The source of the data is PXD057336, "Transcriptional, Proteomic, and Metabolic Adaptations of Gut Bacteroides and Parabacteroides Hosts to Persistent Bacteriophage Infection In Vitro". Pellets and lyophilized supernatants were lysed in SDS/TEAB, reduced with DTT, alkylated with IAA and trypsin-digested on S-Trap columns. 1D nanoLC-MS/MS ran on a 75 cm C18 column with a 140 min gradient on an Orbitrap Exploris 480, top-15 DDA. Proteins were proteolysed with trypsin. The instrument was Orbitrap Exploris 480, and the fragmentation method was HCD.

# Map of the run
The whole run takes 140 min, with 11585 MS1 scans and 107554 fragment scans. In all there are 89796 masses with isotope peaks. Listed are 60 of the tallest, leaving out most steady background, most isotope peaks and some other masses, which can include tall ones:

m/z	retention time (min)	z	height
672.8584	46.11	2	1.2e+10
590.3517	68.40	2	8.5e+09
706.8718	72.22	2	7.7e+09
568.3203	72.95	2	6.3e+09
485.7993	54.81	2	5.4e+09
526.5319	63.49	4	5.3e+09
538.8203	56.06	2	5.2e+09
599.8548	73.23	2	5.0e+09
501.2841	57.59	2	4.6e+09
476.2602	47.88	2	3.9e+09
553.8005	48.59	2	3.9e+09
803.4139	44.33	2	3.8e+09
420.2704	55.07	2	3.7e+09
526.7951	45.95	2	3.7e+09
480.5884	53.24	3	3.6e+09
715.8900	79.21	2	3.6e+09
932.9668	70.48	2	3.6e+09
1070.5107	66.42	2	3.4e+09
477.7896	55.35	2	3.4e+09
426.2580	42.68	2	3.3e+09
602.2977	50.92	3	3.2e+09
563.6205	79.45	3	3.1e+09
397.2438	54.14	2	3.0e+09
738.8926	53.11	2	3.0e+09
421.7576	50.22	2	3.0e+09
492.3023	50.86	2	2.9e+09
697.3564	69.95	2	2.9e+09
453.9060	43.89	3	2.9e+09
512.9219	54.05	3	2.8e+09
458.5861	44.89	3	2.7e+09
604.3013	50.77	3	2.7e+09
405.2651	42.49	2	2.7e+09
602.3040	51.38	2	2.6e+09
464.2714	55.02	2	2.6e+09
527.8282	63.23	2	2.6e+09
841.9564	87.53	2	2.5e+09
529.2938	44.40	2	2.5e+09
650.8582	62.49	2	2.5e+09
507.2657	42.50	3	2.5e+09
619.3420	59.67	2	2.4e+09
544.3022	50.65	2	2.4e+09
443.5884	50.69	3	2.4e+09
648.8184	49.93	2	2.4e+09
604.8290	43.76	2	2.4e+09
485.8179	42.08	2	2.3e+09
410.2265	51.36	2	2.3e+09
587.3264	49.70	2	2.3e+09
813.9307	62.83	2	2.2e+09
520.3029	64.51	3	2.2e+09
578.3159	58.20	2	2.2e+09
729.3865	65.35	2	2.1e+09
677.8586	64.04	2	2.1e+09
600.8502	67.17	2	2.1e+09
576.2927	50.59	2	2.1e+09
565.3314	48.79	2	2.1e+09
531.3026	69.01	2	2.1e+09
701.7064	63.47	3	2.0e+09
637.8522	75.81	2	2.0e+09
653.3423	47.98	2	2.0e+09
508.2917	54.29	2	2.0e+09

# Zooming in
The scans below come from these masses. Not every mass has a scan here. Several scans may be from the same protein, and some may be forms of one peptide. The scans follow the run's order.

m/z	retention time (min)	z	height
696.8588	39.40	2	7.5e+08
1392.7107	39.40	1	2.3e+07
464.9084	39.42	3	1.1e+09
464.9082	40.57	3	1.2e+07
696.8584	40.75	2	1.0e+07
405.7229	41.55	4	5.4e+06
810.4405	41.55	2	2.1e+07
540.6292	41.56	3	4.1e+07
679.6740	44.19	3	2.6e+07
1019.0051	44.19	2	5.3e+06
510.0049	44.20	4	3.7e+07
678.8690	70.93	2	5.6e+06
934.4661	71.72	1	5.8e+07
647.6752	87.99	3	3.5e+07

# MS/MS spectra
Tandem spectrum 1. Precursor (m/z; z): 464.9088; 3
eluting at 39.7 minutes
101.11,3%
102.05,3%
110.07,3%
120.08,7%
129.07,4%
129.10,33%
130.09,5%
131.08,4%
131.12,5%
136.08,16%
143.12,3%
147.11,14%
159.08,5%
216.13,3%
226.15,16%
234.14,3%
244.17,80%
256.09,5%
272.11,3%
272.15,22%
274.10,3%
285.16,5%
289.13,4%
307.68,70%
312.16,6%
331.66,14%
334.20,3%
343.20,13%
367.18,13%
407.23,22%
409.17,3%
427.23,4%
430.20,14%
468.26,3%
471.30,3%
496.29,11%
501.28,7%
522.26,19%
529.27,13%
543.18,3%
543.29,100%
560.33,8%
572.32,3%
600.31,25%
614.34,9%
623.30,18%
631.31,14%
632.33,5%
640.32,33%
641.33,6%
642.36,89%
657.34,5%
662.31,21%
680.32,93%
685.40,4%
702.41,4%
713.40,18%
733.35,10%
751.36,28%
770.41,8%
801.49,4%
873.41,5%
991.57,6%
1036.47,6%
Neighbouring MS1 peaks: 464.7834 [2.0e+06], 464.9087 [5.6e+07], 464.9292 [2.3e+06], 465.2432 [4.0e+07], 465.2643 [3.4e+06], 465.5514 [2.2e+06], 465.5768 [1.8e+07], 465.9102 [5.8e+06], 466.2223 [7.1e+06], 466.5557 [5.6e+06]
Peak labels: 147.11: y1 +K; 244.17: y2 +P; 407.23: y3 +Y; 522.26: y4 +D; 623.30: y5 +T; 312.16: y5++; 680.32: y6 +G; 751.36: y7 +A; 640.32: y12++; 543.29: b5; 272.15: b5++; 642.36: b6 +V; 713.40: b7 +A; 770.41: b8 +G; 129.10: y1-H2O; 130.09: y1-NH3; 226.15: y2-H2O; 662.31: y6-H2O; 331.66: y6-H2O++; 733.35: y7-H2O; 367.18: y7-H2O++; 631.31: y12-H2O++; 427.23: b9-H2O++; 685.40: a7; 129.07: internal AG; 131.08: internal GT-CO; 159.08: internal GT; 256.09: internal GTD-H2O; 274.10: internal GTD; 101.11: immonium K; 136.08: immonium Y
Putative peptide: ITRGDVAGTDYPK
Posterior probability: 0.99
Runners-up: nothing close
From: DUF4988 domain-containing protein (DWX27_08200, A0A412P9Z9, Bacteroides intestinalis)

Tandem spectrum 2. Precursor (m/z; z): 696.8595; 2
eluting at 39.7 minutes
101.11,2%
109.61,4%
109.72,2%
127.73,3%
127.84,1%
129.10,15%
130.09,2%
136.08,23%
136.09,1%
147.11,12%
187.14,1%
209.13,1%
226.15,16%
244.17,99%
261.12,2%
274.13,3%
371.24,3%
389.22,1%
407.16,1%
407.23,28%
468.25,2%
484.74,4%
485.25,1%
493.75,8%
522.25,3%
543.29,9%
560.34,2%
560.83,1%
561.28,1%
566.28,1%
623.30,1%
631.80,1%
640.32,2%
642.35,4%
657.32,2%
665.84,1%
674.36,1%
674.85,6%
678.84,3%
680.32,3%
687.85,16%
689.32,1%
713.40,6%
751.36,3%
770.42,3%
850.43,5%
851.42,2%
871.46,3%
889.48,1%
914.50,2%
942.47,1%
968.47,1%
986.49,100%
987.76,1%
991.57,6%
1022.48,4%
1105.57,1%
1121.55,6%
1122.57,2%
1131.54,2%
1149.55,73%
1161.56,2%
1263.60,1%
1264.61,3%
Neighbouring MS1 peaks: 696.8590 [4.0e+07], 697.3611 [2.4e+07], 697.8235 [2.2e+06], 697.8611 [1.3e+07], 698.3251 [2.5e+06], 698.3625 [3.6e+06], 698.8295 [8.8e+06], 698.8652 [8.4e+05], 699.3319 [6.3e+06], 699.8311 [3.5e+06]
Same neutral mass as scan 1, at another charge and at about the same time. Recurring here: that scan's y1, y2, y3, y4, y5, y6, y7 and y12++.
Peak labels: 147.11: y1 +K; 244.17: y2 +P; 407.23: y3 +Y; 522.25: y4 +D; 623.30: y5 +T; 680.32: y6 +G; 751.36: y7 +A; 850.43: y8 +V; 1022.48: y10 +GD; 640.32: y12++ +TR; 371.24: b3 +ITR; 543.29: b5 +GD; 642.35: b6 +V; 713.40: b7 +A; 770.42: b8 +G; 871.46: b9 +T; 986.49: b10 +D; 493.75: b10++; 1149.55: b11 +Y; 129.10: y1-H2O; 130.09: y1-NH3; 226.15: y2-H2O; 389.22: y3-H2O; 1161.56: y11-NH3; 631.80: y12-NH3++; 968.47: b10-H2O; 484.74: b10-H2O++; 1131.54: b11-H2O; 566.28: b11-H2O++; 187.14: a2; 1121.55: a11; 687.85: prec-H2O++; 261.12: internal YP; 101.11: immonium K; 136.08: immonium Y
Putative peptide: ITRGDVAGTDYPK
Posterior probability: 0.99
Runners-up: nothing close
From: DUF4988 domain-containing protein (DWX27_08200, A0A412P9Z9, Bacteroides intestinalis)

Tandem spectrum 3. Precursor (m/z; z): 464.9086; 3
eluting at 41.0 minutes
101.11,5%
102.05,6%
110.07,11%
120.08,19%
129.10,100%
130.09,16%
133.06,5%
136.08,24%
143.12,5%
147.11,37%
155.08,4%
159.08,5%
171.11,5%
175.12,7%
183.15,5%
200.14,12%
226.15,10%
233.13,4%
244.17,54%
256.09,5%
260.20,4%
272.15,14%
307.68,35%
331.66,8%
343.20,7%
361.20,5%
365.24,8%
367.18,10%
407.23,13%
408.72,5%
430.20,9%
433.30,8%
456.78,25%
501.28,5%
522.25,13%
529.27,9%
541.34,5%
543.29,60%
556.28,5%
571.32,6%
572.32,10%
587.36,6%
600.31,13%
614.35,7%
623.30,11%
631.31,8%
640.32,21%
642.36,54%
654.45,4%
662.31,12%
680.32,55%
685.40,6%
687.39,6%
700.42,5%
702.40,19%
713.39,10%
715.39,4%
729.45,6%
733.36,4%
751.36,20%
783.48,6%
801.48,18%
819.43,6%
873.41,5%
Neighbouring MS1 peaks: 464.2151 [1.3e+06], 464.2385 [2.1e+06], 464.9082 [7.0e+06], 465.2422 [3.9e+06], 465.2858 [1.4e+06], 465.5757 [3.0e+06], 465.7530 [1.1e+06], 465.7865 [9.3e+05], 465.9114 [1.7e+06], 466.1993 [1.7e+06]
Same neutral mass as scan 2, in a different charge state. Recurring here: scan 2's y1, y2, y3, y4, y5, y6, y7 and y12++.
Peak labels: 147.11: y1 +K; 244.17: y2 +P; 407.23: y3 +Y; 522.25: y4 +D; 623.30: y5 +T; 680.32: y6 +G; 751.36: y7 +A; 640.32: y12++; 543.29: b5; 272.15: b5++; 642.36: b6 +V; 713.39: b7 +A; 129.10: y1-H2O; 130.09: y1-NH3; 226.15: y2-H2O; 662.31: y6-H2O; 331.66: y6-H2O++; 733.36: y7-H2O; 367.18: y7-H2O++; 631.31: y12-H2O++; 143.12: internal VA-CO; 159.08: internal GT; 171.11: internal VA; 430.20: internal TRGD; 101.11: immonium K; 136.08: immonium Y
Putative peptide: ITRGDVAGTDYPK
Posterior probability: 0.99
Runners-up: nothing close
From: DUF4988 domain-containing protein (DWX27_08200, A0A412P9Z9, Bacteroides intestinalis)

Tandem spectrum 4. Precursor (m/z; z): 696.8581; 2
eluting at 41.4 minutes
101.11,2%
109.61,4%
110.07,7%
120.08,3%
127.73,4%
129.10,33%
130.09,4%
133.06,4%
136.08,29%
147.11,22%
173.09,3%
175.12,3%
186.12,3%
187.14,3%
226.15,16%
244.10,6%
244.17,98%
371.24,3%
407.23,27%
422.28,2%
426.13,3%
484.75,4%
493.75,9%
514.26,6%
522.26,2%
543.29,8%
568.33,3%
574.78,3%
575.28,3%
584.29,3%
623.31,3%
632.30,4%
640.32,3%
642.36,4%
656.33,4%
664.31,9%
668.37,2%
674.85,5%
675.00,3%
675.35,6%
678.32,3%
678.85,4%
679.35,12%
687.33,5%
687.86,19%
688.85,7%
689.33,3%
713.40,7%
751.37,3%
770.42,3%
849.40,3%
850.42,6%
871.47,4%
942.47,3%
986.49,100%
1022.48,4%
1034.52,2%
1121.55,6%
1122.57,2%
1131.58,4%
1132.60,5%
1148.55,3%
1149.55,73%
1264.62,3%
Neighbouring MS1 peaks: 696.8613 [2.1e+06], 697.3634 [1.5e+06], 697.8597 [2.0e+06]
The same neutral mass as scan 3, in a different charge state and at about the same time. Recurring here: scan 3's b7, y1, y2, y3, y4, y5, y7 and y12++.
Peak labels: 147.11: y1 +K; 244.17: y2 +P; 407.23: y3 +Y; 522.26: y4 +D; 623.31: y5 +T; 751.37: y7 +AG; 850.42: y8 +V; 1022.48: y10 +GD; 640.32: y12++ +TR; 371.24: b3 +ITR; 543.29: b5 +GD; 642.36: b6 +V; 713.40: b7 +A; 770.42: b8 +G; 871.47: b9 +T; 986.49: b10 +D; 493.75: b10++; 1149.55: b11 +Y; 575.28: b11++; 129.10: y1-H2O; 130.09: y1-NH3; 226.15: y2-H2O; 484.75: b10-H2O++; 187.14: a2; 1121.55: a11; 687.86: prec-H2O++; 101.11: immonium K; 136.08: immonium Y
Putative peptide: ITRGDVAGTDYPK
Posterior probability: 0.99
Runners-up: nothing close
From: DUF4988 domain-containing protein (DWX27_08200, A0A412P9Z9, Bacteroides intestinalis)

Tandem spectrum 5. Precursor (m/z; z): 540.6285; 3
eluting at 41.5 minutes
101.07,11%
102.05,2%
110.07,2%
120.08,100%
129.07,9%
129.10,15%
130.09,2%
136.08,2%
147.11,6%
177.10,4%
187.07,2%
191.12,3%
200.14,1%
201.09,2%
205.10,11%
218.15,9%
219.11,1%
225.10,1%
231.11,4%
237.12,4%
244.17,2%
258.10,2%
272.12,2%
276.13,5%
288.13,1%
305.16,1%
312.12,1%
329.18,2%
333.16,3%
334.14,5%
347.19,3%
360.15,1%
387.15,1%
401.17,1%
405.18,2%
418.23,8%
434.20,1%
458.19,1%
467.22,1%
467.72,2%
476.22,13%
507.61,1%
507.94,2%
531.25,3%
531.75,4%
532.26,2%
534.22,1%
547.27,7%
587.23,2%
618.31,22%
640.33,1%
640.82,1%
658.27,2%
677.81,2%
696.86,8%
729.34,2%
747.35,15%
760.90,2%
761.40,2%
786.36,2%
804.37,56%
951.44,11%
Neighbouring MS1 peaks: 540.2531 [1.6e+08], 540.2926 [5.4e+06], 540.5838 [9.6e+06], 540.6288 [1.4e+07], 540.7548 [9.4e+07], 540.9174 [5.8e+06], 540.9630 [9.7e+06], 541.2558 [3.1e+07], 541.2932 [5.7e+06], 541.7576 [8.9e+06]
Peak labels: 147.11: y1 +K; 244.17: y2 +P; 696.86: y13++; 760.90: y14++ +K; 507.61: y14+++; 129.10: y1-H2O; 130.09: y1-NH3; 136.08: immonium Y; 507.94: y14+++ isotope; 761.40: y14++ isotope
Putative peptide: VKITRGDVAGTDYPK
Posterior probability: 0.90
Runners-up: nothing close
From: DUF4988 domain-containing protein (DWX27_08200, A0A412P9Z9, Bacteroides intestinalis)
Further peaks fit a co-eluting peptide: GAFGEAEAEAK/2 at m/z 540.25, with 129.07: b2; 218.15: y2; 276.13: b3; 333.16: b4; 347.19: y3; 418.23: y4; 547.27: y5; 618.31: y6; 747.35: y7; 804.37: y8; 951.44: y9

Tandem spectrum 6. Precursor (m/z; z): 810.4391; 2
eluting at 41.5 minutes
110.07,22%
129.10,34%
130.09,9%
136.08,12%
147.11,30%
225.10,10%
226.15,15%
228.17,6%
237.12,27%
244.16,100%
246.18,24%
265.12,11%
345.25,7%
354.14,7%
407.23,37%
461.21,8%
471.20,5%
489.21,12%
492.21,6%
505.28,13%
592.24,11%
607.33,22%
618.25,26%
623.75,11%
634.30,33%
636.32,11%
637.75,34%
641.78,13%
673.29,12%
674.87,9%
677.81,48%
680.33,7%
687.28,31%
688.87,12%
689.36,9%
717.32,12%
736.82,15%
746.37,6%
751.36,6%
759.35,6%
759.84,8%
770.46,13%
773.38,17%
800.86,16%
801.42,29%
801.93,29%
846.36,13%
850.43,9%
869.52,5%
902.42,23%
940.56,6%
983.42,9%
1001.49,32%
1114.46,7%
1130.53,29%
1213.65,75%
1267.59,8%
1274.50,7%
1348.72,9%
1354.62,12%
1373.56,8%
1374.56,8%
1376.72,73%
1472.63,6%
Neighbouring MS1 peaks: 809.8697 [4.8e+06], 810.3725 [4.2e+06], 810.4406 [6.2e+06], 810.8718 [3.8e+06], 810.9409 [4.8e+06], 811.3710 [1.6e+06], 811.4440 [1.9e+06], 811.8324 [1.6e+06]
Against scan 1, this peptide measures about 227.16 Da heavier. The peaks in common include that scan's y1, y2, y3, y6 and y7. Shifted by that mass: that scan's b5 to 770.46 (b7 here), b6 to 869.52 (b8 here), b7 to 940.56 (b9 here).
Peak labels: 147.11: y1 +K; 244.16: y2 +P; 407.23: y3 +Y; 680.33: y6 +GTD; 751.36: y7 +A; 850.43: y8 +V; 228.17: b2 +VK; 770.46: b7; 869.52: b8 +V; 940.56: b9 +A; 1213.65: b12 +GTD; 607.33: b12++; 1376.72: b13 +Y; 688.87: b13++; 129.10: y1-H2O; 130.09: y1-NH3; 226.15: y2-H2O; 1348.72: a13; 801.93: prec-NH3++; 136.08: immonium Y
Putative peptide: VKITRGDVAGTDYPK
Posterior probability: 0.99
Runners-up: nothing close
From: DUF4988 domain-containing protein (DWX27_08200, A0A412P9Z9, Bacteroides intestinalis)
Further peaks fit a co-eluting peptide: TYSHEVEHMC(cam)VVK/2 at m/z 809.87, with 246.18: y2; 265.12: b2; 345.25: y3; 489.21: b4; 505.28: y4; 618.25: b5; 636.32: y5; 717.32: b6; 773.38: y6; 846.36: b7; 902.42: y7; 983.42: b8; 1001.49: y8; 1114.46: b9; 1130.53: y9; 1267.59: y10; 1274.50: b10; 1354.62: y11; 1373.56: b11; 1472.63: b12

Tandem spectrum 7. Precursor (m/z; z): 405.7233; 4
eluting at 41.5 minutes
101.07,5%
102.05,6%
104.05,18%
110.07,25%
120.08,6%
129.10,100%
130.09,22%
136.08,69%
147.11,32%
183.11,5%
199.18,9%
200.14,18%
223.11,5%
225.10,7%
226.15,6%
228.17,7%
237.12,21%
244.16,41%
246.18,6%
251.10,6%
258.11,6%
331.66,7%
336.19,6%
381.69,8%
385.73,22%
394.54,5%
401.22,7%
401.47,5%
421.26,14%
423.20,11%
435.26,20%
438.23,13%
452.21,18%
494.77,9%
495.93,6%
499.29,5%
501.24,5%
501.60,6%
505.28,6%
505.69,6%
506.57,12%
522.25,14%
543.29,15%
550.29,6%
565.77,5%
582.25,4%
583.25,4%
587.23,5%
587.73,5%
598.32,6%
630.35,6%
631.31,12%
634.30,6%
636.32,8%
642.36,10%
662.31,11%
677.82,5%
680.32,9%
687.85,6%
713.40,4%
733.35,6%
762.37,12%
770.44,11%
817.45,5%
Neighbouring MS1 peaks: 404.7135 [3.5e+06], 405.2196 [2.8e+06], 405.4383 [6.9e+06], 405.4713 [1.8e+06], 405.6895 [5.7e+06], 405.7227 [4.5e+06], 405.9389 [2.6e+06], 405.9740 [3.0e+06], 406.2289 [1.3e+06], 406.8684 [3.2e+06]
Same neutral mass as scan 6, in a different charge state and at about the same time. Shared peaks include scan 6's b2, b7, y1, y2 and y6.
Peak labels: 147.11: y1 +K; 244.16: y2 +P; 522.25: y4 +DY; 680.32: y6 +GT; 228.17: b2 +VK; 200.14: b5+++ +ITR; 770.44: b7 +GD; 385.73: b7++; 435.26: b8++ +V; 499.29: b10++ +AG; 129.10: y1-H2O; 130.09: y1-NH3; 226.15: y2-H2O; 662.31: y6-H2O; 331.66: y6-H2O++; 733.35: y7-H2O; 631.31: y12-H2O++; 687.85: y13-H2O++; 598.32: b12-H2O++; 401.22: prec-H2O++++; 136.08: immonium Y; 401.47: prec-H2O++++ isotope
Putative peptide: VKITRGDVAGTDYPK
Posterior probability: 0.99
Runners-up: nothing close
From: DUF4988 domain-containing protein (DWX27_08200, A0A412P9Z9, Bacteroides intestinalis)

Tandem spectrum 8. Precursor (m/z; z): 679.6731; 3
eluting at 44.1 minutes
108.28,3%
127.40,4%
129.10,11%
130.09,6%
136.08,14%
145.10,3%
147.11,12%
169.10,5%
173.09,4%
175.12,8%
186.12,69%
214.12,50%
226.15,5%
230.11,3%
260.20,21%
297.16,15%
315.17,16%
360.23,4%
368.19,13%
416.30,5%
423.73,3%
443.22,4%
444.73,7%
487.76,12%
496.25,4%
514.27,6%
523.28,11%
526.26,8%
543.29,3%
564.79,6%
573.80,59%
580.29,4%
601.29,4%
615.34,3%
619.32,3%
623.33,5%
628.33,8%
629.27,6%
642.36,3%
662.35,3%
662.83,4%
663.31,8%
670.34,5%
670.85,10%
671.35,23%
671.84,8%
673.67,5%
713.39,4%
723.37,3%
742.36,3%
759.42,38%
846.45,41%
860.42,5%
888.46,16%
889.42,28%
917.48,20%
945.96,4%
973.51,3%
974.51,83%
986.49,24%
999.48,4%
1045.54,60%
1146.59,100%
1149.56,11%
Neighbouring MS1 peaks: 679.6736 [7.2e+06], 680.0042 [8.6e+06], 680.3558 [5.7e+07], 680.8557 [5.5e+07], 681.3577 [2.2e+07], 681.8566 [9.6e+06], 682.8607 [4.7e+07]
Relative to scan 1, this peptide measures about 644.29 Da heavier. The peaks in common include scan 1's b5, b6, b7 and y1. Shifted by that mass: scan 1's y2 to 888.46 (y8 here).
Peak labels: 147.11: y1 +K; 260.20: y2 +L; 663.31: y6; 888.46: y8 +PK; 444.73: y8++; 526.26: y9++ +Y; 186.12: b3++ +ITR; 543.29: b5 +GD; 642.36: b6 +V; 713.39: b7 +A; 986.49: b10 +GTD; 1149.56: b11 +Y; 723.37: b14++ +PKA; 889.42: b17++ +C(cam)GD; 945.96: b18++ +L; 129.10: y1-H2O; 130.09: y1-NH3; 673.67: prec-H2O+++; 230.11: internal AGT; 629.27: internal PKAC(cam)GD; 136.08: immonium Y
Putative peptide: ITRGDVAGTDYPKAC(cam)GDLK
Posterior probability: 0.99
Runners-up: nothing close
From: DUF4988 domain-containing protein (DWX27_08200, A0A412P9Z9, Bacteroides intestinalis)
Further peaks fit a co-eluting peptide: NVTAGASPMDIKR/2 at m/z 680.35, with 175.12: y1; 214.12: b2; 315.17: b3; 416.30: y3; 443.22: b5; 514.27: b6; 601.29: b7; 759.42: y6; 846.45: y7; 917.48: y8; 974.51: y9; 1045.54: y10; 1146.59: y11

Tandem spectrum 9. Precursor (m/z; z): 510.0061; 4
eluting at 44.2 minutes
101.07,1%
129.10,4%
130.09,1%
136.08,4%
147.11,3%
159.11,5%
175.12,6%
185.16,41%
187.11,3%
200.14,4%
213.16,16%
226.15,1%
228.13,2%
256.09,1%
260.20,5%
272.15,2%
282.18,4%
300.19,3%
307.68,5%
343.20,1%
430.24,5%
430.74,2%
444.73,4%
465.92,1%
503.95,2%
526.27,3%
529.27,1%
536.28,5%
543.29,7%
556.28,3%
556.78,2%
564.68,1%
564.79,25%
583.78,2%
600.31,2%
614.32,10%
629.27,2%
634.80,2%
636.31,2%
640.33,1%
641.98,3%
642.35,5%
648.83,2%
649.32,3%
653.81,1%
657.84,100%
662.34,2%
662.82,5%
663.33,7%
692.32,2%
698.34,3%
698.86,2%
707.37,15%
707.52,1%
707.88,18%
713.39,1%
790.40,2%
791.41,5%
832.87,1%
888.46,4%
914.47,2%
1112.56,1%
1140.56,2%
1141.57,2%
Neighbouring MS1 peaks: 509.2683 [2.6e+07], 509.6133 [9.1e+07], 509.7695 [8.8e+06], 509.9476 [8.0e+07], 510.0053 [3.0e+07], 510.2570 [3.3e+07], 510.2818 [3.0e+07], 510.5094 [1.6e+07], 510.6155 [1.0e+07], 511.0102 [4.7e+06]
The same neutral mass as scan 8, at another charge and at about the same time. The peaks in common include that scan's b5, b6, b7, y1, y2, y8, y8++ and y9++.
Peak labels: 147.11: y1 +K; 260.20: y2 +L; 791.41: y7; 888.46: y8 +P; 444.73: y8++; 526.27: y9++ +Y; 583.78: y10++ +D; 662.82: y12++ +GT; 641.98: y18+++; 543.29: b5; 272.15: b5++; 642.35: b6 +V; 713.39: b7 +A; 129.10: y1-H2O; 130.09: y1-NH3; 653.81: y12-H2O++; 136.08: immonium Y
Putative peptide: ITRGDVAGTDYPKAC(cam)GDLK
Posterior probability: 0.99
Runners-up: nothing close
From: DUF4988 domain-containing protein (DWX27_08200, A0A412P9Z9, Bacteroides intestinalis)

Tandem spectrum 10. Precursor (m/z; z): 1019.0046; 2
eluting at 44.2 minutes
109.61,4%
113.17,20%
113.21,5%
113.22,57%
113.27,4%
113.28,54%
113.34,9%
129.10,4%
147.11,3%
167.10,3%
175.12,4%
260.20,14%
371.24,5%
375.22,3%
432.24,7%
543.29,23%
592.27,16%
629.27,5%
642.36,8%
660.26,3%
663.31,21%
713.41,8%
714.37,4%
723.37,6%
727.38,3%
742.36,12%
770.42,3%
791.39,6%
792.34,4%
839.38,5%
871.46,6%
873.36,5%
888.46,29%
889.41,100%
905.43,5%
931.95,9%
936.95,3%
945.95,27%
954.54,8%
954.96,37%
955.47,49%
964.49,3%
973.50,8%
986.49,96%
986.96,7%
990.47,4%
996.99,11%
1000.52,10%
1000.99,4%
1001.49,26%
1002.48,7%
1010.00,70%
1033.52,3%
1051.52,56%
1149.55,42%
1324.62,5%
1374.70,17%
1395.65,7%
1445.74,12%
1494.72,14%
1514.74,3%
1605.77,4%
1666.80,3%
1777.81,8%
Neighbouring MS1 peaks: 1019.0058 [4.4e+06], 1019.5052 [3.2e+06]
The same neutral mass as scan 9, in a different charge state and at about the same time. The peaks in common include scan 9's b5, b6, y1, y2 and y8.
Peak labels: 147.11: y1 +K; 260.20: y2 +L; 375.22: y3 +D; 432.24: y4 +G; 592.27: y5 +C(cam); 663.31: y6 +A; 888.46: y8 +PK; 1051.52: y9 +Y; 1324.62: y12 +GTD; 1395.65: y13 +A; 1494.72: y14 +V; 371.24: b3 +ITR; 543.29: b5 +GD; 642.36: b6 +V; 770.42: b8 +AG; 871.46: b9 +T; 986.49: b10 +D; 1149.55: b11 +Y; 1374.70: b13 +PK; 1445.74: b14 +A; 723.37: b14++; 1605.77: b15 +C(cam); 1777.81: b17 +GD; 889.41: b17++; 945.95: b18++ +L; 129.10: y1-H2O; 1033.52: y9-H2O; 714.37: b14-H2O++; 936.95: b18-H2O++; 1010.00: prec-H2O++; 629.27: internal PKAC(cam)GD
Putative peptide: ITRGDVAGTDYPKAC(cam)GDLK
Posterior probability: 0.99
Runners-up: nothing close
From: DUF4988 domain-containing protein (DWX27_08200, A0A412P9Z9, Bacteroides intestinalis)

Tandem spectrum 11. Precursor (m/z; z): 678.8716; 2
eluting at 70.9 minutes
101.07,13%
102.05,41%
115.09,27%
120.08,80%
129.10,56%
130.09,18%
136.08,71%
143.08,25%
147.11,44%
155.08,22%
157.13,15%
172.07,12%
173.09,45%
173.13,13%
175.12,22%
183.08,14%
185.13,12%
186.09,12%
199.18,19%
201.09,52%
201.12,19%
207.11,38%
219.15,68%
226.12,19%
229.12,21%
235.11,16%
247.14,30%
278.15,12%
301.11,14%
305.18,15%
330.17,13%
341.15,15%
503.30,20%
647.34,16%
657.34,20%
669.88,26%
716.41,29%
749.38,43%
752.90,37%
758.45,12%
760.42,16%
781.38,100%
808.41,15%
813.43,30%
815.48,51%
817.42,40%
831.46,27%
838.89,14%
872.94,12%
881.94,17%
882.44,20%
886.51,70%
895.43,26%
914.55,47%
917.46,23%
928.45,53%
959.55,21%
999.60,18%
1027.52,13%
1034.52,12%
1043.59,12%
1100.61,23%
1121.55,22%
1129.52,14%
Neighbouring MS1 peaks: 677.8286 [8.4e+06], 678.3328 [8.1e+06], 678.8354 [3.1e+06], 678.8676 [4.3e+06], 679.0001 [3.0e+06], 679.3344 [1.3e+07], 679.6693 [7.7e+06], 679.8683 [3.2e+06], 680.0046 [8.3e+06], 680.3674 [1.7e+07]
Peak labels: 147.11: y1 +K; 503.30: y4 +GWI; 716.41: y6 +NV; 815.48: y7 +V; 914.55: y8 +V; 1043.59: y9 +E; 1100.61: y10 +G; 143.08: b2 +AA; 129.10: y1-H2O; 130.09: y1-NH3; 115.09: a2; 102.05: immonium E
Putative peptide: AANGEVVNVGWIK
Posterior probability: 0.99
Runners-up: nothing close
From: DUF4988 domain-containing protein (DWX27_08200, A0A412P9Z9, Bacteroides intestinalis)

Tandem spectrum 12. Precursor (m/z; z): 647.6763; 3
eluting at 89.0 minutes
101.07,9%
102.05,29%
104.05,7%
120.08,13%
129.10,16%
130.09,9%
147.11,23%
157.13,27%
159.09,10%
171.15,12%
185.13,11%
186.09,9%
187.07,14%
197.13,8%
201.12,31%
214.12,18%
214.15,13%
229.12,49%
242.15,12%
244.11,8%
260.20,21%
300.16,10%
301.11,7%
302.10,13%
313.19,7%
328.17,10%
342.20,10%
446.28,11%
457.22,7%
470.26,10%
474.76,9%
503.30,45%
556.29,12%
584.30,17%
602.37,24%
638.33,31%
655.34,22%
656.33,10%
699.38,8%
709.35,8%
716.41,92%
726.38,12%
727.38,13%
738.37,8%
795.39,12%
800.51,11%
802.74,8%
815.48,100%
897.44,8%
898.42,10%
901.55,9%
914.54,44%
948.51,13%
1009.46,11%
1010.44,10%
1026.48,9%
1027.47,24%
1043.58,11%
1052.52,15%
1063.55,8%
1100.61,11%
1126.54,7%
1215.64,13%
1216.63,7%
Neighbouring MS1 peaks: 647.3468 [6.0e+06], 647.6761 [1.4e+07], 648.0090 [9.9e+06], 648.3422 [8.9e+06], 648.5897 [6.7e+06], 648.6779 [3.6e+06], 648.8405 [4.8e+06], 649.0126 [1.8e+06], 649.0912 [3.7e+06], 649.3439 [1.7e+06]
Relative to scan 11, this peptide measures about 584.28 Da heavier. The peaks in common include scan 11's y1, y4, y6, y7, y8, y9 and y10.
Peak labels: 147.11: y1 +K; 260.20: y2 +I; 446.28: y3 +W; 503.30: y4 +G; 602.37: y5 +V; 716.41: y6 +N; 815.48: y7 +V; 914.54: y8 +V; 1043.58: y9 +E; 1100.61: y10 +G; 1215.64: y11 +N(deam); 229.12: b2 +VE; 342.20: b3 +L; 470.26: b4 +Q; 584.30: b5 +N; 655.34: b6 +A; 726.38: b7 +A; 898.42: b9 +N(deam)G; 1027.47: b10 +E; 1126.54: b11 +V; 129.10: y1-H2O; 130.09: y1-NH3; 699.38: y6-NH3; 727.38: y14-H2O++; 709.35: b7-NH3; 1009.46: b10-H2O; 1010.44: b10-NH3; 201.12: a2; 186.09: internal NA; 187.07: internal AN(deam); 214.12: internal VN; 214.15: internal LQ-CO; 242.15: internal LQ; 244.11: internal GW; 302.10: internal N(deam)GE; 313.19: internal VVN; 457.22: internal NVGW; 101.07: immonium Q; 102.05: immonium E; 159.09: immonium W
Putative peptide: VELQNAAN(deam)GEVVNVGWIK
Posterior probability: 0.98
Runners-up: nothing close
From: DUF4988 domain-containing protein (DWX27_08200, A0A412P9Z9, Bacteroides intestinalis)

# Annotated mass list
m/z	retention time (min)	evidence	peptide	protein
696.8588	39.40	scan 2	ITRGDVAGTDYPK	DUF4988 domain-containing protein (A0A412P9Z9)
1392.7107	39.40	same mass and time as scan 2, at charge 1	ITRGDVAGTDYPK	DUF4988 domain-containing protein (A0A412P9Z9)
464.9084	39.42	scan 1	ITRGDVAGTDYPK	DUF4988 domain-containing protein (A0A412P9Z9)
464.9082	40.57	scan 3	ITRGDVAGTDYPK	DUF4988 domain-containing protein (A0A412P9Z9)
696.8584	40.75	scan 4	ITRGDVAGTDYPK	DUF4988 domain-containing protein (A0A412P9Z9)
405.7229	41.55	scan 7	VKITRGDVAGTDYPK	DUF4988 domain-containing protein (A0A412P9Z9)
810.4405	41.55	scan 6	VKITRGDVAGTDYPK	DUF4988 domain-containing protein (A0A412P9Z9)
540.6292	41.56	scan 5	VKITRGDVAGTDYPK	DUF4988 domain-containing protein (A0A412P9Z9)
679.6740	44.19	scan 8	ITRGDVAGTDYPKAC(cam)GDLK	DUF4988 domain-containing protein (A0A412P9Z9)
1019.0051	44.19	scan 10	ITRGDVAGTDYPKAC(cam)GDLK	DUF4988 domain-containing protein (A0A412P9Z9)
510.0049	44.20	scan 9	ITRGDVAGTDYPKAC(cam)GDLK	DUF4988 domain-containing protein (A0A412P9Z9)
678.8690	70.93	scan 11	AANGEVVNVGWIK	DUF4988 domain-containing protein (A0A412P9Z9)
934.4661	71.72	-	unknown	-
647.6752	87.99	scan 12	VELQNAAN(deam)GEVVNVGWIK	DUF4988 domain-containing protein (A0A412P9Z9)

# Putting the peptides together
- Scans 1, 2, 3, 4, 5, 6, 7, 8, 9, 10, 11 and 12: 5 peptides of DUF4988 domain-containing protein (DWX27_08200, A0A412P9Z9, Bacteroides intestinalis). These scans cover residues 487-525 of its 963 residues.